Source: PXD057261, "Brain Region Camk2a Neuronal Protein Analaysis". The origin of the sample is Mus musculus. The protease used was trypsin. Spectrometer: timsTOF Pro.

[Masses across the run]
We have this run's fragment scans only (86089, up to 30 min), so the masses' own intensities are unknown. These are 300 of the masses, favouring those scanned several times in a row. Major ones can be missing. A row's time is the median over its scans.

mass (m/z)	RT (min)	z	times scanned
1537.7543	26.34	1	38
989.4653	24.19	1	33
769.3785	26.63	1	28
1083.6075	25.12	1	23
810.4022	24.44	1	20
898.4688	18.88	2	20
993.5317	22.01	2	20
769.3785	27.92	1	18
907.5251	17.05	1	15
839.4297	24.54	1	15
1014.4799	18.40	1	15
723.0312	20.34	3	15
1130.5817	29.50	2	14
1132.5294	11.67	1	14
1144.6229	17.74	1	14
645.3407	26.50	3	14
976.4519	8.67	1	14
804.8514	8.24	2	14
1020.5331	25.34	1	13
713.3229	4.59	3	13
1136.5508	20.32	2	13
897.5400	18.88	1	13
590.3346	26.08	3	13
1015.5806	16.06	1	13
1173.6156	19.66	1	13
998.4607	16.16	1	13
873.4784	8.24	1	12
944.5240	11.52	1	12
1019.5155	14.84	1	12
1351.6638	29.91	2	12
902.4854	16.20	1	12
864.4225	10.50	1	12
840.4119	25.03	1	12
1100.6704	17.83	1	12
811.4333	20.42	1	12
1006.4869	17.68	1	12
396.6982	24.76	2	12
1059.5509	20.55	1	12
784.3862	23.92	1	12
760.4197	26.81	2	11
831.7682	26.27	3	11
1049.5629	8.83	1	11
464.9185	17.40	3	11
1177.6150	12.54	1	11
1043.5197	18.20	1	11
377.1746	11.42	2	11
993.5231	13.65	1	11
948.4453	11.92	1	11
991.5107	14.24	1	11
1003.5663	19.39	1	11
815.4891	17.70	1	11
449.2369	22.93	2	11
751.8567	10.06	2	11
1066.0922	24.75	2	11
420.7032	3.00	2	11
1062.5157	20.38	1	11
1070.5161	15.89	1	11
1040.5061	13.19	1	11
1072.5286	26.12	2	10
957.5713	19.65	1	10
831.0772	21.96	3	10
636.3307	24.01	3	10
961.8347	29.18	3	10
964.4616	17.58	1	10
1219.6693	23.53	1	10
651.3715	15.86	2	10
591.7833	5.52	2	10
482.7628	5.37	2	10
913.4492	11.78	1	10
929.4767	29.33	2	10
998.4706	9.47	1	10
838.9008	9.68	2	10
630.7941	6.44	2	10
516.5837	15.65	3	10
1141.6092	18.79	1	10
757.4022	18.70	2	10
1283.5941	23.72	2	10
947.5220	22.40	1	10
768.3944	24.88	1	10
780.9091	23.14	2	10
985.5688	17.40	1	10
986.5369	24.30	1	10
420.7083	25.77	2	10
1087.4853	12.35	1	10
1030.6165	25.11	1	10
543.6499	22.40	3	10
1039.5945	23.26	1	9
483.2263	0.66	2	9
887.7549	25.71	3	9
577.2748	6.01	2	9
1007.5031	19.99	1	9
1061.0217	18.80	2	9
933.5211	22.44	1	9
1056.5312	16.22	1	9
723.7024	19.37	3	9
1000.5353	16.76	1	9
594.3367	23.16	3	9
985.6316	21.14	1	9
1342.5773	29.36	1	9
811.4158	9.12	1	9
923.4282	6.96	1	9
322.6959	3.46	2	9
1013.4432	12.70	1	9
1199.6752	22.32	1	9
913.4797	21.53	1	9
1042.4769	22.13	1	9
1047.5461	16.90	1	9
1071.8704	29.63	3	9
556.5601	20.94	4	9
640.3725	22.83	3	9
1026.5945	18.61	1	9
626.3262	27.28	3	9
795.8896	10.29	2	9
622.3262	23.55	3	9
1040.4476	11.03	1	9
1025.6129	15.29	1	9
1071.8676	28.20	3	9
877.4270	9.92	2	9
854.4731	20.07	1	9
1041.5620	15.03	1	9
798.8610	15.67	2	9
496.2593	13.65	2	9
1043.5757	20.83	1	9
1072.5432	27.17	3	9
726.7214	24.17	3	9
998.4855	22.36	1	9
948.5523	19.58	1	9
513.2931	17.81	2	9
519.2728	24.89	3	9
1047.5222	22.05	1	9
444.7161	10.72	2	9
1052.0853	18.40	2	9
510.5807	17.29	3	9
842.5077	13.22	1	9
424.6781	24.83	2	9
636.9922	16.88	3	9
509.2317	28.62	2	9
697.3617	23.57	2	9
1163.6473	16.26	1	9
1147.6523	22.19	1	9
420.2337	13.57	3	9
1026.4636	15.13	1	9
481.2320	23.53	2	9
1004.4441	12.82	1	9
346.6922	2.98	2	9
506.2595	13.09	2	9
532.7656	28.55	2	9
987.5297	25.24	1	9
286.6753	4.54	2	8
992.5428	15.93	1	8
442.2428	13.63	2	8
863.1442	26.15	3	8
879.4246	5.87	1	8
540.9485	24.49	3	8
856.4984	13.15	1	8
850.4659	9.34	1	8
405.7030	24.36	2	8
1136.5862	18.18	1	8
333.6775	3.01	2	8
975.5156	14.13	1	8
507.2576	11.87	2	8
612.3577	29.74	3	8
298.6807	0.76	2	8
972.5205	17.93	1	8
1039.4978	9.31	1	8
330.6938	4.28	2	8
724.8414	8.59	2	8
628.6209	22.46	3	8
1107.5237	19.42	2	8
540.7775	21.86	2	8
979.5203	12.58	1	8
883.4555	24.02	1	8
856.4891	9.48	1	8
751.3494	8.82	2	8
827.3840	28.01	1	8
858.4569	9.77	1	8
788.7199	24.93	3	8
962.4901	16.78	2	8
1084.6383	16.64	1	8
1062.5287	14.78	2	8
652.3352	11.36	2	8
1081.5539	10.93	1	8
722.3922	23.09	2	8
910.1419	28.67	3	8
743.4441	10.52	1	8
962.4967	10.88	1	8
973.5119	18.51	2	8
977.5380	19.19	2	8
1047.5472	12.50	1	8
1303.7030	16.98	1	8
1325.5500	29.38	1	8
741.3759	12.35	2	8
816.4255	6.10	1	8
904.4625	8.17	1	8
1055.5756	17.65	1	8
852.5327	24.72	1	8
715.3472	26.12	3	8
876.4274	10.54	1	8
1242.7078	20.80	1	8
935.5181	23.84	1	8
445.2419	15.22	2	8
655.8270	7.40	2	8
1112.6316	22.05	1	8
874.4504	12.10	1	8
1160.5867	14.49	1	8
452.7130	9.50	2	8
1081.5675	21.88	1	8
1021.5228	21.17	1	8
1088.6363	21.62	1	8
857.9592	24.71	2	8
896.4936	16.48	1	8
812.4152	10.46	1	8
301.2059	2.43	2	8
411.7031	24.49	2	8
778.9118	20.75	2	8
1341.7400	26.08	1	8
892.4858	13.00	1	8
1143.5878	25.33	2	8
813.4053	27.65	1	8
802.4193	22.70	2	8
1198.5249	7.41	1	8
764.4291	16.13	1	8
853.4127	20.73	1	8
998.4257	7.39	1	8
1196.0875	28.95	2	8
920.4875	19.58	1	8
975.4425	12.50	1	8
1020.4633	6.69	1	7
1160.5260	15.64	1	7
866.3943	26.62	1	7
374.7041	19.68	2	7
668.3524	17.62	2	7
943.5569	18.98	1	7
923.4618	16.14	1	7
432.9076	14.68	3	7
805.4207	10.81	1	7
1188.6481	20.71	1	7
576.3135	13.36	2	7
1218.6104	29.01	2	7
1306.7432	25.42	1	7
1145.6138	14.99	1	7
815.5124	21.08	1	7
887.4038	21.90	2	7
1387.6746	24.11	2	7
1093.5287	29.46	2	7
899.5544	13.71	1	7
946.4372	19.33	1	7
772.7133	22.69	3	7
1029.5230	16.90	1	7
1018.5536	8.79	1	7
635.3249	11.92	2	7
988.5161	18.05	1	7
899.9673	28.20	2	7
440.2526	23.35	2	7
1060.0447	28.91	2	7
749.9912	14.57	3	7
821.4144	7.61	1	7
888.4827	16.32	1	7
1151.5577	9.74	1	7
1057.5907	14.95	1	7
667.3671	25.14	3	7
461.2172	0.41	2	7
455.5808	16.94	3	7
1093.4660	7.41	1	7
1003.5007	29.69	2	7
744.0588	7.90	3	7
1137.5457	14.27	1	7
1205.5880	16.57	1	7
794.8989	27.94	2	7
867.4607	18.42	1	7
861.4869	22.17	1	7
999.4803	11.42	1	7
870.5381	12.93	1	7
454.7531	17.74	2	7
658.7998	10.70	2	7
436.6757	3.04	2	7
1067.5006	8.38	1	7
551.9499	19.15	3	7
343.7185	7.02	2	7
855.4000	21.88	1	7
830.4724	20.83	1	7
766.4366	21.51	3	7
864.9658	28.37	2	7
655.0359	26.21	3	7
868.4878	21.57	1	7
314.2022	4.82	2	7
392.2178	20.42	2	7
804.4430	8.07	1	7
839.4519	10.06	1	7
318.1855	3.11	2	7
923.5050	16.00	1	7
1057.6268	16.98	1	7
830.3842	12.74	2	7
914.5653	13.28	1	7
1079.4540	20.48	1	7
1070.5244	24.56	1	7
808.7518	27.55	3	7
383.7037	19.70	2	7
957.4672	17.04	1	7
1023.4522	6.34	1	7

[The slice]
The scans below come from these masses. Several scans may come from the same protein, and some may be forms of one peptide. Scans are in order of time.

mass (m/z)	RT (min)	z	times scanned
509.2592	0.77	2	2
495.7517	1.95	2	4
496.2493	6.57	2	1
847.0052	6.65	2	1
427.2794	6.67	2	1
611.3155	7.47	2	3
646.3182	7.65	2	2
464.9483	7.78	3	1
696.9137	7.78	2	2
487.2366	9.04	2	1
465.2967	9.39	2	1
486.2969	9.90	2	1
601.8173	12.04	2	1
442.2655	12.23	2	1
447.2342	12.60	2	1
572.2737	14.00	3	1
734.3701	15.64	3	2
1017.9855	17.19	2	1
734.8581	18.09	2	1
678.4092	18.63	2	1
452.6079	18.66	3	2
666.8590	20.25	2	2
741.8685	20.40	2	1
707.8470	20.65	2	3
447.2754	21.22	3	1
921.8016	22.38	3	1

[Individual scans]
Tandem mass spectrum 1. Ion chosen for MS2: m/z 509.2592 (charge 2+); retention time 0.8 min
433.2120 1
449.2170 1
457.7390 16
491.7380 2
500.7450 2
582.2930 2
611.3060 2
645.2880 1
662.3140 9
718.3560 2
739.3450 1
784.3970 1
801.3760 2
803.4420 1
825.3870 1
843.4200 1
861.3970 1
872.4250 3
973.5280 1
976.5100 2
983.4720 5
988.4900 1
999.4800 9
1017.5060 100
Matched peaks:
500.7450,precursor-NH3^2
582.2930,b5
645.2880,y6-NH3
662.3140,y6
739.3450,b7-NH3
801.3760,y7-NH3
825.3870,b8-H2O
872.4250,y8-NH3
1017.5060,precursor
Candidates:
1) QARPESSSR	good
Protein: Immunoglobulin-like domain-containing receptor 2 (Ildr2, B5TVM2)

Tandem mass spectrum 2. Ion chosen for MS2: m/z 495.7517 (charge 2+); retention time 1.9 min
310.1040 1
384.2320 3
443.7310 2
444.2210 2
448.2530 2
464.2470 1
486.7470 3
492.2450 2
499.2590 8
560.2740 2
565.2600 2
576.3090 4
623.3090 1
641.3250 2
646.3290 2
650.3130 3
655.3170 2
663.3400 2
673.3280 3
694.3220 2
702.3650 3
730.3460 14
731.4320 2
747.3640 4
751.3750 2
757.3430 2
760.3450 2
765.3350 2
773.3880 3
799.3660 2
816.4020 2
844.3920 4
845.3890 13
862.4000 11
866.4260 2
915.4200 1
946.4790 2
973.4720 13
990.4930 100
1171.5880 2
Matched peaks:
384.2320,b3
486.7470,precursor-H2O^2
492.2450,y5
499.2590,b4
655.3170,b6-H2O
673.3280,b6
730.3460,b7
844.3920,b8
990.4930,precursor
Candidates:
1) RNLDSSGNK	firm
Protein: Scaffold attachment factor B1 (Safb, D3YXK2)

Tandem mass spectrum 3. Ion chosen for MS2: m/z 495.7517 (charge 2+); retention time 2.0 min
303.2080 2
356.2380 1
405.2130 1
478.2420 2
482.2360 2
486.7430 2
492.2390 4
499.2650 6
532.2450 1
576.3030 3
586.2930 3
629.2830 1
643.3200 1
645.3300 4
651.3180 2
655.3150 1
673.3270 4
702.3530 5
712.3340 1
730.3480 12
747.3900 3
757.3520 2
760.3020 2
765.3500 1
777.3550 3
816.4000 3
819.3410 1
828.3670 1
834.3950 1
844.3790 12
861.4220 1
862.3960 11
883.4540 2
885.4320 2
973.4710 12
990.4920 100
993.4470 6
Same precursor as scan 2 and at about the same time. Recurring here: scan 2's b4, b6, b7, b8 and y5.
Matched peaks:
356.2380,a3
405.2130,y4
482.2360,b4-NH3
486.7430,precursor-H2O^2
492.2390,y5
499.2650,b4
586.2930,b5
645.3300,a6
655.3150,b6-H2O
673.3270,b6
702.3530,y7-H2O
712.3340,b7-H2O
730.3480,b7
816.4000,y8-H2O
834.3950,y8
844.3790,b8
990.4920,precursor
Candidates:
1) RNLDSSGNK	firm
Protein: Scaffold attachment factor B1 (Safb, D3YXK2)

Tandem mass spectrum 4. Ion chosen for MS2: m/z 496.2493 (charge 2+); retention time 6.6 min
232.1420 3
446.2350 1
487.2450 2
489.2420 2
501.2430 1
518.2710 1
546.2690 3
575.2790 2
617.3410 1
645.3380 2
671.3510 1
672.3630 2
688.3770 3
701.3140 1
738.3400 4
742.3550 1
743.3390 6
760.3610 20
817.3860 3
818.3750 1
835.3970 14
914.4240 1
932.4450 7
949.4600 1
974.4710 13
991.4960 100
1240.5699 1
Matched peaks:
232.1420,y2
446.2350,y4
487.2450,precursor-H2O^2
518.2710,a4
546.2690,b4
575.2790,y5
617.3410,a5
645.3380,b5
738.3400,y6
742.3550,b6-H2O
743.3390,b6-NH3
760.3610,b6
817.3860,b7
818.3750,y7-NH3
835.3970,y7
991.4960,precursor
Candidates:
1) RPYEVDGR	firm
Protein: Scaffold attachment factor B1 (Safb, D3YXK2)

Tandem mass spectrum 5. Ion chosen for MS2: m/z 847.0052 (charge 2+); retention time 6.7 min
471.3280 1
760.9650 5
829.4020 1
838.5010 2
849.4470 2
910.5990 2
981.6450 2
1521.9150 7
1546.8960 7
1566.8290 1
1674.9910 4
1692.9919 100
Matched peaks:
471.3280,y4
760.9650,y15^2
910.5990,y8
981.6450,y9
1546.8960,b16
1692.9919,precursor
Candidates:
1) ATPAADGKAPLTKPVKK	good
Protein: Cell cycle exit and neuronal differentiation protein 1 (Cend1, Q9JKC6)

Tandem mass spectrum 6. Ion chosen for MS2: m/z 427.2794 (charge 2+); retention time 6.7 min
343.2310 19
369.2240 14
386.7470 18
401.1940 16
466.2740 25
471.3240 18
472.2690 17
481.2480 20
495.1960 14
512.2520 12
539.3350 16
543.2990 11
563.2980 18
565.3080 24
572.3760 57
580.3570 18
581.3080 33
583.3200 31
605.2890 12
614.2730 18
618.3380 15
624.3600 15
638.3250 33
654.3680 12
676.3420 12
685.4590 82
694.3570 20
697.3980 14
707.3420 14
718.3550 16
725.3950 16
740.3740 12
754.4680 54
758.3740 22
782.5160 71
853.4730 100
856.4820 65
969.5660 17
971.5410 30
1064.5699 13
Matched peaks:
343.2310,y3
471.3240,y4
572.3760,y5
685.4590,y6
782.5160,y7
Candidates:
1) APLTKPVK	good
Protein: Cell cycle exit and neuronal differentiation protein 1 (Cend1, Q9JKC6)

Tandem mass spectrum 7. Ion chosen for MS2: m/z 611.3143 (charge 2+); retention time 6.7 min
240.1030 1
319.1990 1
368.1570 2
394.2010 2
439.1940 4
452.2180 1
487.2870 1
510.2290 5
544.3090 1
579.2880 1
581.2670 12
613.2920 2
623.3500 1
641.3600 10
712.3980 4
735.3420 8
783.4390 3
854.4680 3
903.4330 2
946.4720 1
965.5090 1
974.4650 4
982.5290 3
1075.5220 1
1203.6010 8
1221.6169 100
Matched peaks:
319.1990,y3
368.1570,b3
439.1940,b4
487.2870,y5
510.2290,b5
544.3090,y6
581.2670,b6
623.3500,y7-H2O
641.3600,y7
712.3980,y8
735.3420,b8
783.4390,y9
854.4680,y10
903.4330,b10
946.4720,a11
965.5090,y11-NH3
974.4650,b11
982.5290,y11
1075.5220,b12
1221.6169,precursor
Candidates:
1) QE[Dehydrated]QAAAPGPAATK	good
Protein: Cell cycle exit and neuronal differentiation protein 1 (Cend1, Q9JKC6)

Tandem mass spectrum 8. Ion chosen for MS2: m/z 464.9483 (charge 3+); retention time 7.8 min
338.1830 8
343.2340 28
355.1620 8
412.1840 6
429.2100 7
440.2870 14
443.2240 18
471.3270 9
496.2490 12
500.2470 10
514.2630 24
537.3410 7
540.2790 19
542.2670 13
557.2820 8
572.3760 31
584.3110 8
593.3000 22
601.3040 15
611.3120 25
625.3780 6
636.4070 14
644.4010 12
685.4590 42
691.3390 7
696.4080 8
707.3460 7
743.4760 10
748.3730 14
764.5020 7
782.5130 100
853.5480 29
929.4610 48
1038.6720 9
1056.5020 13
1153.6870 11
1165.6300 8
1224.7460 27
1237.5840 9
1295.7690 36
Compared with scan 6, the neutral mass is about 539.28 Da heavier. Shared peaks include that scan's y3, y4, y5, y6 and y7.
Matched peaks:
343.2340,y3
355.1620,b4
412.1840,b5
440.2870,int(PLTK)
471.3270,y4
537.3410,int(PLTKP)
540.2790,b6
572.3760,y5
593.3000,b7-H2O
611.3120,b7
636.4070,int(PLTKPV)
685.4590,y6
691.3390,b8-NH3
764.5020,y7-H2O
782.5130,y7
853.5480,y8
1038.6720,y10
1153.6870,y11
1224.7460,y12
1295.7690,y13
Candidates:
1) PAADGKAPLTKPVK	firm
Protein: Cell cycle exit and neuronal differentiation protein 1 (Cend1, Q9JKC6)

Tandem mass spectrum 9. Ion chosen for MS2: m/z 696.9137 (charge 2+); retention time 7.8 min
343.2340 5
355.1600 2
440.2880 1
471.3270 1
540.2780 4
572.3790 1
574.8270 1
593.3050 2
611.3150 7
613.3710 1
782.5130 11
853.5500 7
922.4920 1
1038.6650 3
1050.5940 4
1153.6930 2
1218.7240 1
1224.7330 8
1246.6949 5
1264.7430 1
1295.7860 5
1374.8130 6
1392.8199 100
The same neutral mass as scan 8, in a different charge state and at about the same time. Recurring here: that scan's y3, y4, y5, y7, y8, y10, y11 and y12.
Matched peaks:
343.2340,y3
355.1600,b4
440.2880,int(PLTK)
471.3270,y4
540.2780,b6
572.3790,y5
593.3050,b7-H2O
611.3150,b7
782.5130,y7
853.5500,y8
922.4920,b10
1038.6650,y10
1050.5940,b11
1153.6930,y11
1224.7330,y12
1392.8199,precursor
Candidates:
1) PAADGKAPLTKPVK	firm
Protein: Cell cycle exit and neuronal differentiation protein 1 (Cend1, Q9JKC6)

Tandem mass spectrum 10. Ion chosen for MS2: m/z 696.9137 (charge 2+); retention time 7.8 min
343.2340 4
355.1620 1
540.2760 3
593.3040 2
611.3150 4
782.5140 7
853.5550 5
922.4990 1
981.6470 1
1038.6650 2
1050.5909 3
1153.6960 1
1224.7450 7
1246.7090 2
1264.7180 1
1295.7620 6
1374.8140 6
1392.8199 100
Same precursor as scan 9 and at about the same time. Shared peaks include that scan's b10, b11, y3, y7, y8, y10, y11 and y12.
Matched peaks:
343.2340,y3
355.1620,b4
540.2760,b6
593.3040,b7-H2O
611.3150,b7
782.5140,y7
853.5550,y8
922.4990,b10
981.6470,y9
1038.6650,y10
1050.5909,b11
1153.6960,y11
1224.7450,y12
1246.7090,b13
1295.7620,y13
1392.8199,precursor
Candidates:
1) PAADGKAPLTKPVK	firm
Protein: Cell cycle exit and neuronal differentiation protein 1 (Cend1, Q9JKC6)

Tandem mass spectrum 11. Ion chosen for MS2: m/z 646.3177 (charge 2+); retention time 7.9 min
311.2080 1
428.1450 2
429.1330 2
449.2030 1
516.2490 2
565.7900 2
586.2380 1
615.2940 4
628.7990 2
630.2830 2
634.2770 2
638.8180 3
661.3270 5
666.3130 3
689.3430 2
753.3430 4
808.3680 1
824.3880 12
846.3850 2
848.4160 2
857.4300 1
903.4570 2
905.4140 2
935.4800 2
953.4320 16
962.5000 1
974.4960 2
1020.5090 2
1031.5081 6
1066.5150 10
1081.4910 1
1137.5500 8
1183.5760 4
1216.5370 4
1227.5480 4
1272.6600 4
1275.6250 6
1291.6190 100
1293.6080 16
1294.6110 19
Matched peaks:
661.3270,y5
824.3880,y6
953.4320,y7
1066.5150,y8
1137.5500,y9
1291.6190,precursor
Candidates:
1) GPALEYNKEDR	firm
Protein: Immunoglobulin-like domain-containing receptor 2 (Ildr2, B5TVM2)

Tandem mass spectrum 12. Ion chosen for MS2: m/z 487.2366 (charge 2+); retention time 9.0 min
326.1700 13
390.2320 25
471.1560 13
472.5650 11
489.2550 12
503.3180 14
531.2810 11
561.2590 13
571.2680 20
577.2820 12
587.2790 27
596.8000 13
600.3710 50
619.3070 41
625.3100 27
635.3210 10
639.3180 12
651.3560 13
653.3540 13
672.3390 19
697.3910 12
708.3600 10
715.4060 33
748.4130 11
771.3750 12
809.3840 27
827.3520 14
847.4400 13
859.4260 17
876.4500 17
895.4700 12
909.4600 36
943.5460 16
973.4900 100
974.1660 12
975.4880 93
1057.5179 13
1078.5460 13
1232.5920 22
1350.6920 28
Matched peaks:
390.2320,y3
471.1560,b4
503.3180,y4
600.3710,y5
697.3910,y6-H2O
715.4060,y6
827.3520,b7
Candidates:
1) [Gln->pyro-Glu]-QM[Oxidation]DPLDKK	firm
Protein: Disks large-associated protein 1 (Dlgap1, Q9D415)

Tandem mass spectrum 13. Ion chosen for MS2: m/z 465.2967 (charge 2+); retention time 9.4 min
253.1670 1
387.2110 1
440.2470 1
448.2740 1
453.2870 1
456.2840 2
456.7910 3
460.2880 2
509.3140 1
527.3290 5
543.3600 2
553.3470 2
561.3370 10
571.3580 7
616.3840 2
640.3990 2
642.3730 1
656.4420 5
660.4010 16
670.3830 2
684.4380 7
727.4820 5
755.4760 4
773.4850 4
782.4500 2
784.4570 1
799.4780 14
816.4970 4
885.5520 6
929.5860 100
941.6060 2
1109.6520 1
Matched peaks:
253.1670,b2-NH3
453.2870,b4-NH3
456.2840,precursor-H2O^2
456.7910,precursor-NH3^2
460.2880,y4
543.3600,a5
553.3470,b5-H2O
561.3370,y5
571.3580,b5
656.4420,a6
660.4010,y6
684.4380,b6
727.4820,a7
755.4760,b7
799.4780,y7-NH3
816.4970,y7
929.5860,precursor
Candidates:
1) IRVTTIAR	firm
Protein: Protein transport protein Sec23A (Sec23a, Q01405) (or a close relative)

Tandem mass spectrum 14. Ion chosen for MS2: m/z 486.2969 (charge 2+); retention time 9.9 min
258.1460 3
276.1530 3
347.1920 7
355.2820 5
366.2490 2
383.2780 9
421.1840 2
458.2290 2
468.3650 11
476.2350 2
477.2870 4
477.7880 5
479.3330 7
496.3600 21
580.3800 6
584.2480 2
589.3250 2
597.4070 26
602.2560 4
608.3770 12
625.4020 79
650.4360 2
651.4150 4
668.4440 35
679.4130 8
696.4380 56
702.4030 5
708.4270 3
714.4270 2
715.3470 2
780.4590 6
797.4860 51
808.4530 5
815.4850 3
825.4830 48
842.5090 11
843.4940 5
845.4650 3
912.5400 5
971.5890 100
Matched peaks:
258.1460,y2-H2O
276.1530,y2
347.1920,y3
355.2820,a3
366.2490,b3-NH3
383.2780,b3
458.2290,y4-H2O
468.3650,a4
476.2350,y4
477.2870,precursor-H2O^2
477.7880,precursor-NH3^2
479.3330,b4-NH3
496.3600,b4
597.4070,a5
608.3770,b5-NH3
625.4020,b5
668.4440,a6
679.4130,b6-NH3
696.4380,b6
702.4030,y6
797.4860,a7
808.4530,b7-NH3
815.4850,y7
825.4830,b7
971.5890,precursor
Candidates:
1) RIILEAEK	firm
Protein: GTP-binding protein Rheb (Rheb, Q921J2)

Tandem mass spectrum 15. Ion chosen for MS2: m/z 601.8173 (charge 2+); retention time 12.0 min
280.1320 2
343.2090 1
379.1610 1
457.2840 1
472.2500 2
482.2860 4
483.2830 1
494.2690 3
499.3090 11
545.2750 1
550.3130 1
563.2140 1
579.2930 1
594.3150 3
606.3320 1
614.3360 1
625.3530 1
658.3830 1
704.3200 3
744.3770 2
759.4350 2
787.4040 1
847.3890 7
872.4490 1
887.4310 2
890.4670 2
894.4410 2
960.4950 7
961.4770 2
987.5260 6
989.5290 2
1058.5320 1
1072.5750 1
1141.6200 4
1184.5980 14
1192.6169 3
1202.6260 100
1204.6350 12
Matched peaks:
472.2500,y8-NH3^2
482.2860,y4-NH3
499.3090,y4
614.3360,y5
704.3200,b6
744.3770,y6-NH3
872.4490,y7-NH3
960.4950,y8
1202.6260,precursor
Candidates:
1) ELAQFDPARR	good
Protein: Immunoglobulin-like domain-containing receptor 2 (Ildr2, B5TVM2)

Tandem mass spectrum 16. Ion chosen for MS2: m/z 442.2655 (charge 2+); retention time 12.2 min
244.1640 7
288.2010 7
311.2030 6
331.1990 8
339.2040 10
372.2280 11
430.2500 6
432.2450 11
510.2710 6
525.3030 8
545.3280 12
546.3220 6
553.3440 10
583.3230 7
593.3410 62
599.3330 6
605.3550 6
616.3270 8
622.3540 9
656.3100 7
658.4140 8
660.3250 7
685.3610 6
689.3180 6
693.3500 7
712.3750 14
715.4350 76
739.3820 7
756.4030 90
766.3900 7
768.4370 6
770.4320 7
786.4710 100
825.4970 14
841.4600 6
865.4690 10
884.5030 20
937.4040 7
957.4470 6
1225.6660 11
Matched peaks:
244.1640,y2
331.1990,y3
339.2040,b4
432.2450,y4
545.3280,y5
553.3440,b6
622.3540,b7-H2O
658.4140,y6
715.4350,y7
786.4710,y8
Candidates:
1) PAGLLTSPK	firm
Protein: Disks large-associated protein 1 (Dlgap1, Q9D415)

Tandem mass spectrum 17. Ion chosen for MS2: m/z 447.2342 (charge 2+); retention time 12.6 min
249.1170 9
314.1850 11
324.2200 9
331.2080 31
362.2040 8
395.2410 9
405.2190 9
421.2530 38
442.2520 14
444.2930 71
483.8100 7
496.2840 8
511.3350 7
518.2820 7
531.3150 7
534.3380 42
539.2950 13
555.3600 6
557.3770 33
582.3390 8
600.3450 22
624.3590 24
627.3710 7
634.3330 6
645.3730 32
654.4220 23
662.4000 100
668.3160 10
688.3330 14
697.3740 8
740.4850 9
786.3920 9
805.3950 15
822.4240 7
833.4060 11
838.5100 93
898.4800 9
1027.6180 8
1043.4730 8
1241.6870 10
Matched peaks:
421.2530,y3
534.3380,y4
645.3730,y5-NH3
662.4000,y5
805.3950,y6-NH3
822.4240,y6
Candidates:
1) AC[Carbamidomethyl]QIFVR	good
Protein: Heterogeneous nuclear ribonucleoprotein M (Hnrnpm, Q9D0E1)
Likely co-fragmented peptide: VM[Oxidation]EKPSPLLVGR [z=3] - y3 331.2080, y4 444.2930, y5 557.3770, b6 688.3330, y8 838.5100

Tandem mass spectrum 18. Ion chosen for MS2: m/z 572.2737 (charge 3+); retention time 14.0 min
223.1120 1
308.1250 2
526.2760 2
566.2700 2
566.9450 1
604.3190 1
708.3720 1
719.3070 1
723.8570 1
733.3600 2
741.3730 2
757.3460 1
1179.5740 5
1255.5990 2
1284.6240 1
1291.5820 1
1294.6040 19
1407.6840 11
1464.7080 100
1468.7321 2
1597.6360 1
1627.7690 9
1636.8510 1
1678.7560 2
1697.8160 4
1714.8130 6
Matched peaks:
308.1250,b3
566.2700,precursor-H2O^3
708.3720,y5
723.8570,y12-H2O^2
1179.5740,y9
1294.6040,y10
1407.6840,y11
1464.7080,y12
1627.7690,y13
1714.8130,precursor
Candidates:
1) SYGIDEARDYEIQR	good
Protein: Isoform 5 of Focal adhesion kinase 1 (Ptk2, P34152-5) (or a close relative)

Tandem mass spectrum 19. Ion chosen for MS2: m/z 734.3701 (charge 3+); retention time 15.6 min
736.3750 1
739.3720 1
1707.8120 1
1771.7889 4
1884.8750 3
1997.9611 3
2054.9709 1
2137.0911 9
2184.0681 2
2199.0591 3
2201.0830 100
Matched peaks:
1771.7889,b14
1884.8750,b15
1997.9611,b16
2054.9709,b17
2201.0830,precursor
Candidates:
1) LM[Oxidation]EREERENNLPEDILGK	tentative
Protein: Disks large-associated protein 1 (Dlgap1, Q9D415), if the peptide is right

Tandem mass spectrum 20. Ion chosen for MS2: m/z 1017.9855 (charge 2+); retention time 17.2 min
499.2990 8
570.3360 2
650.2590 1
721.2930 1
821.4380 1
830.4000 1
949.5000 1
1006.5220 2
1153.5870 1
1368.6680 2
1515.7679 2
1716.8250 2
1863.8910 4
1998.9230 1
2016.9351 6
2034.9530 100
Matched peaks:
499.2990,y5
570.3360,y6
650.2590,b7-NH3
721.2930,b8-NH3
821.4380,y9
830.4000,y19^2
949.5000,y11
1006.5220,y12
1153.5870,y13
1368.6680,y16
1716.8250,y20
1863.8910,y21
2034.9530,precursor
Candidates:
1) GNFGGSFAGSFGGAGGHAPGVAR	firm
Protein: Heterogeneous nuclear ribonucleoprotein M (Hnrnpm, Q9D0E1)

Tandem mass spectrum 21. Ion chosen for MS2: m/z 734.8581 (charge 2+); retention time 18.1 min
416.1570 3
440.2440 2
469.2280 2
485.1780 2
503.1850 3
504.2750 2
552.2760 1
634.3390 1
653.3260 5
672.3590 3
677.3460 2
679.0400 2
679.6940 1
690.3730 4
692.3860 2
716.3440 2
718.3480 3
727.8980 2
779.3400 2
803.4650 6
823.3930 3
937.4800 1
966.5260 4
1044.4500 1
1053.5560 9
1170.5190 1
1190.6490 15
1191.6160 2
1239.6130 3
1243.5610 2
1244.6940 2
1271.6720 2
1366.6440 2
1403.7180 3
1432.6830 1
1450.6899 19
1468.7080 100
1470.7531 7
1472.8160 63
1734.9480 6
Matched peaks:
416.1570,b3
485.1780,b4-H2O
503.1850,b4
653.3260,y11^2
672.3590,y6-H2O
690.3730,y6
779.3400,b6
803.4650,y7
966.5260,y8
1053.5560,y9
1468.7080,precursor
Candidates:
1) YDHSYLSSVLER	good
Protein: Immunoglobulin-like domain-containing receptor 2 (Ildr2, B5TVM2)

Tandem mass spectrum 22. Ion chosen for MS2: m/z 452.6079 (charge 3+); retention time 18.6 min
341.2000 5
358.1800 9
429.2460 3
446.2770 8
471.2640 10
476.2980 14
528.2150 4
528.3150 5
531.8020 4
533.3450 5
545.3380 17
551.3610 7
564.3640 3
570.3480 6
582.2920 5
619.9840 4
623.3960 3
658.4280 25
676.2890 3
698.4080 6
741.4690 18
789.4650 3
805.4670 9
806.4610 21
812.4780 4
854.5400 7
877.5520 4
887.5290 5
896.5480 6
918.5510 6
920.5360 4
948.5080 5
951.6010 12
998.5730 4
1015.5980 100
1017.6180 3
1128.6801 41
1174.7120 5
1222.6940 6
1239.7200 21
Matched peaks:
358.1800,int(PIM[Oxidation])
429.2460,y4-NH3
446.2770,y4
471.2640,int(IPIM[Oxidation])
528.3150,y5-NH3
533.3450,b5-H2O
545.3380,y5
551.3610,b5
658.4280,y6
698.4080,b6
741.4690,y7-CH4SO
805.4670,y7
918.5510,y8
951.6010,y9-CH4SO
998.5730,y9-NH3
1015.5980,y9
1017.6180,b10-CH4SO
1128.6801,y10
1239.7200,y11-NH3
Candidates:
1) VQIPIM[Oxidation]LVGNKK	firm
Protein: GTP-binding protein Rheb (Rheb, Q921J2)

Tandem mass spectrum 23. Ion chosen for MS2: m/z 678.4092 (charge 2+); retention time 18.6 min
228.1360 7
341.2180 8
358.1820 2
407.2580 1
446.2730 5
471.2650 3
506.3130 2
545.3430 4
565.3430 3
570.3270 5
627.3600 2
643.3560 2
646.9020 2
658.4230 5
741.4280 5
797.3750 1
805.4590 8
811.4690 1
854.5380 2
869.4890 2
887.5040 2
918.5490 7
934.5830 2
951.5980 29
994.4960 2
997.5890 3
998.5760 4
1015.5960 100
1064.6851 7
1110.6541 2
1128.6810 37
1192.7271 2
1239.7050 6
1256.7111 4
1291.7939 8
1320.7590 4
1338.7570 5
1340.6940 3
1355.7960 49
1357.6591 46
The same neutral mass as scan 22, in a different charge state and at about the same time. The peaks in common include scan 22's y4, y5, y6, y7, y8, y9 and y10.
Matched peaks:
228.1360,b2
341.2180,b3
358.1820,int(PIM[Oxidation])
446.2730,y4
471.2650,int(IPIM[Oxidation])
545.3430,y5
658.4230,y6
805.4590,y7
811.4690,b7
918.5490,y8
951.5980,y9-CH4SO
998.5760,y9-NH3
1015.5960,y9
1064.6851,y10-CH4SO
1128.6810,y10
1239.7050,y11-NH3
Candidates:
1) VQIPIM[Oxidation]LVGNKK	firm
Protein: GTP-binding protein Rheb (Rheb, Q921J2)

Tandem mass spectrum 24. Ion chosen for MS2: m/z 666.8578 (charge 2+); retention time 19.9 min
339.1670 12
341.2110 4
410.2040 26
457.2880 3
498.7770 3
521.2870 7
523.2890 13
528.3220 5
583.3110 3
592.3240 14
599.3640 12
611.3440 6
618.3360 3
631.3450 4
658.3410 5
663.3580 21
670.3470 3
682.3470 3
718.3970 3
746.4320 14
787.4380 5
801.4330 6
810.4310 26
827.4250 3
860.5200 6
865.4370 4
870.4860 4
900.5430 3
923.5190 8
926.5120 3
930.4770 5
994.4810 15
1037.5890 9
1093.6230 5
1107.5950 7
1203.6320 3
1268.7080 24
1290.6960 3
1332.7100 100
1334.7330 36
Matched peaks:
339.1670,b3
410.2040,b4
457.2880,y4-CH4SO
521.2870,y4
523.2890,b5
592.3240,y5
599.3640,y6-CH4SO
611.3440,y11^2
658.3410,precursor-NH3^2
663.3580,y6
746.4320,y7-CH4SO
810.4310,y7
923.5190,y8
1093.6230,y10
1332.7100,precursor
Candidates:
1) [Gln->pyro-Glu]-QQVALFAAAM[Oxidation]RK	firm
Protein: Acetoacetyl-CoA synthetase (Aacs, Q9D2R0)

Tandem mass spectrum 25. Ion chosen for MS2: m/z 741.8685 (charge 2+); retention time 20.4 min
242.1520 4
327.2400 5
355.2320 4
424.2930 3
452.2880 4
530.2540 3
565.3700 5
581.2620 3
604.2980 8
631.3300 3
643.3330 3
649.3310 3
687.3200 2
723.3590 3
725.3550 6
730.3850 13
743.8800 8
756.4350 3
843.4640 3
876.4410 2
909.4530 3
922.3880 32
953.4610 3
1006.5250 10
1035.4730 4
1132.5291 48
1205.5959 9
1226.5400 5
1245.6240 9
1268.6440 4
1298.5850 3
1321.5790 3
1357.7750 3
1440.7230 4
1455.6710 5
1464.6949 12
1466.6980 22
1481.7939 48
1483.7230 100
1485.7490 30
Matched peaks:
604.2980,y10^2
909.4530,y7
1006.5250,y8
Candidates:
1) GAFSNPETLDLYR	tentative
Protein: Acetoacetyl-CoA synthetase (Aacs, Q9D2R0), if the peptide is right

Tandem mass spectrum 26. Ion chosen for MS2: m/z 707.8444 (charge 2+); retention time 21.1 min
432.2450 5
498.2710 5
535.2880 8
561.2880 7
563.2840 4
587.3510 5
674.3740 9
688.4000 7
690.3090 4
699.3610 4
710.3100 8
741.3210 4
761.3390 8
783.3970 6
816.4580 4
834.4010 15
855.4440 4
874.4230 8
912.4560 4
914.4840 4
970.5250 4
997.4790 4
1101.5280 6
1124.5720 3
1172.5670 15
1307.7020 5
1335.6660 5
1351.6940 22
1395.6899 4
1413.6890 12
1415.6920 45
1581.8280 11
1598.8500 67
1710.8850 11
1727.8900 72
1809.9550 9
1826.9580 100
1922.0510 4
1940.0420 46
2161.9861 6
Matched peaks:
432.2450,y4
561.2880,y5
563.2840,b6-H2O
674.3740,y6
741.3210,b7
834.4010,y7
1101.5280,y10
1172.5670,y11
Candidates:
1) EIAD[Dehydrated]GLC[Carbamidomethyl]LEVEGK	speculative
Protein: Translationally-controlled tumor protein (Tpt1, P63028), if the peptide is right

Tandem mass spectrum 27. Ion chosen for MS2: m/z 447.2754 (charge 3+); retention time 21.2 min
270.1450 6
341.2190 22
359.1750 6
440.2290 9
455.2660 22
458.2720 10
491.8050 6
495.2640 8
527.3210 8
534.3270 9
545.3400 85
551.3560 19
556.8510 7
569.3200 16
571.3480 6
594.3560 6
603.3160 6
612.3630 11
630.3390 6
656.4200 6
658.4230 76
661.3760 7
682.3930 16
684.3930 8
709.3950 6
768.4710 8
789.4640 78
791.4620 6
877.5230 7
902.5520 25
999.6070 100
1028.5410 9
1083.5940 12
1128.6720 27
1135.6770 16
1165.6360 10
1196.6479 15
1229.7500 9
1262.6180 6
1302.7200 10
Compared with scan 22, this peptide measures about 16.00 Da lighter. Shared peaks include that scan's b5, y5 and y6. Shifted by that mass: that scan's y7 to 789.4640, y8 to 902.5520, y9 to 999.6070.
Matched peaks:
341.2190,b3
455.2660,int(IPIM)
534.3270,b5-NH3
545.3400,y5
551.3560,b5
556.8510,y10^2
612.3630,y11-NH3^2
658.4230,y6
682.3930,b6
789.4640,y7
877.5230,b8-NH3
902.5520,y8
999.6070,y9
Candidates:
1) VQIPIMLVGNKK	firm
Protein: GTP-binding protein Rheb (Rheb, Q921J2)

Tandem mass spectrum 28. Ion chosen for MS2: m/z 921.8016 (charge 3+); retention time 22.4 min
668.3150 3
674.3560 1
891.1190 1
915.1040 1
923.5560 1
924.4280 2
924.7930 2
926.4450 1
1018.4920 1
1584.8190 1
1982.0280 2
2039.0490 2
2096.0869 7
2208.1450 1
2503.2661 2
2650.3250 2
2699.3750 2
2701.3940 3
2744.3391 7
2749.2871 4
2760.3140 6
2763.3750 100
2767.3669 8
Matched peaks:
668.3150,b5
1584.8190,y15
1982.0280,y19
2039.0490,y20
2096.0869,y21
2650.3250,y25
2763.3750,precursor
Candidates:
1) IMM[Dioxidation]FIGGPATQGPGM[Oxidation]VVGDELKTPIR	speculative
2) IM[Dioxidation]MFIGGPATQGP[Oxidation]GMVVGDELKTPIR	speculative
3) IM[Dioxidation]MFIGGPATQGPGM[Oxidation]VVGDELKTPIR	speculative
Positional isomers that this scan does not fully resolve.
Protein: Protein transport protein Sec23A (Sec23a, Q01405), if the peptide is right

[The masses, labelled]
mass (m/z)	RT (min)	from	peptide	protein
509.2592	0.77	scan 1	QARPESSSR	Ildr2
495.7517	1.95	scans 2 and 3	RNLDSSGNK	Safb
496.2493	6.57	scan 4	RPYEVDGR	Safb
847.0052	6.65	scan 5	ATPAADGKAPLTKPVKK	Cend1
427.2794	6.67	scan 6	APLTKPVK	Cend1
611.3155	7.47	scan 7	QE[Dehydrated]QAAAPGPAATK	Cend1
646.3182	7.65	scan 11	GPALEYNKEDR	Ildr2
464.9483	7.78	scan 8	PAADGKAPLTKPVK	Cend1
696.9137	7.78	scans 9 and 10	PAADGKAPLTKPVK	Cend1
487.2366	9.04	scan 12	[Gln->pyro-Glu]-QM[Oxidation]DPLDKK	Dlgap1
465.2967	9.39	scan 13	IRVTTIAR	Sec23a (or a close relative)
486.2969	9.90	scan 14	RIILEAEK	Rheb
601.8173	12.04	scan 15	ELAQFDPARR	Ildr2
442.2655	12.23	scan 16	PAGLLTSPK	Dlgap1
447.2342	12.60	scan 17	AC[Carbamidomethyl]QIFVR	Hnrnpm
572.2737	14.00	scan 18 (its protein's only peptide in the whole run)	SYGIDEARDYEIQR	Ptk2 (or a close relative) (rests on one peptide)
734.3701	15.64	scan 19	LM[Oxidation]EREERENNLPEDILGK (uncertain)	Dlgap1, if the peptide is right
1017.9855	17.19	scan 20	GNFGGSFAGSFGGAGGHAPGVAR	Hnrnpm
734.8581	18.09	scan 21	YDHSYLSSVLER	Ildr2
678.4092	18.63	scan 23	VQIPIM[Oxidation]LVGNKK	Rheb
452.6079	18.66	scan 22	VQIPIM[Oxidation]LVGNKK	Rheb
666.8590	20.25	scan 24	[Gln->pyro-Glu]-QQVALFAAAM[Oxidation]RK	Aacs
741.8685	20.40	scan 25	GAFSNPETLDLYR (uncertain)	Aacs, if the peptide is right
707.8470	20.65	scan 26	EIAD[Dehydrated]GLC[Carbamidomethyl]LEVEGK (only a guess)	Tpt1, if the peptide is right
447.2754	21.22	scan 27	VQIPIMLVGNKK	Rheb
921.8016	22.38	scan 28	IMM[Dioxidation]FIGGPATQGPGM[Oxidation]VVGDELKTPIR (only a guess)	Sec23a, if the peptide is right

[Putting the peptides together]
- Scans 1, 11, 15 and 21: 4 peptides of Immunoglobulin-like domain-containing receptor 2 (Ildr2, B5TVM2). These scans cover residues 333-342, 402-412 and 539-559 of its 661 residues.
- Scans 2, 3 and 4: 2 peptides of Scaffold attachment factor B1 (Safb, D3YXK2). These scans cover residues 46-54 and 733-740 of its 937 residues.
- Scans 5, 6, 7, 8, 9 and 10: 4 peptides of Cell cycle exit and neuronal differentiation protein 1 (Cend1, Q9JKC6). These scans cover residues 26-42 and 49-61 of its 149 residues.
- Scans 12 and 16: 2 peptides of Disks large-associated protein 1 (Dlgap1, Q9D415). These scans cover residues 431-439 and 916-923 of its 992 residues. Scan 19 may belong here too.
- Scans 14, 22, 23 and 27: 2 peptides of GTP-binding protein Rheb (Rheb, Q921J2). These scans cover residues 110-121 and 162-169 of its 184 residues.
- Scans 17 and 20: 2 peptides of Heterogeneous nuclear ribonucleoprotein M (Hnrnpm, Q9D0E1). These scans cover residues 627-649 and 651-657 of its 729 residues.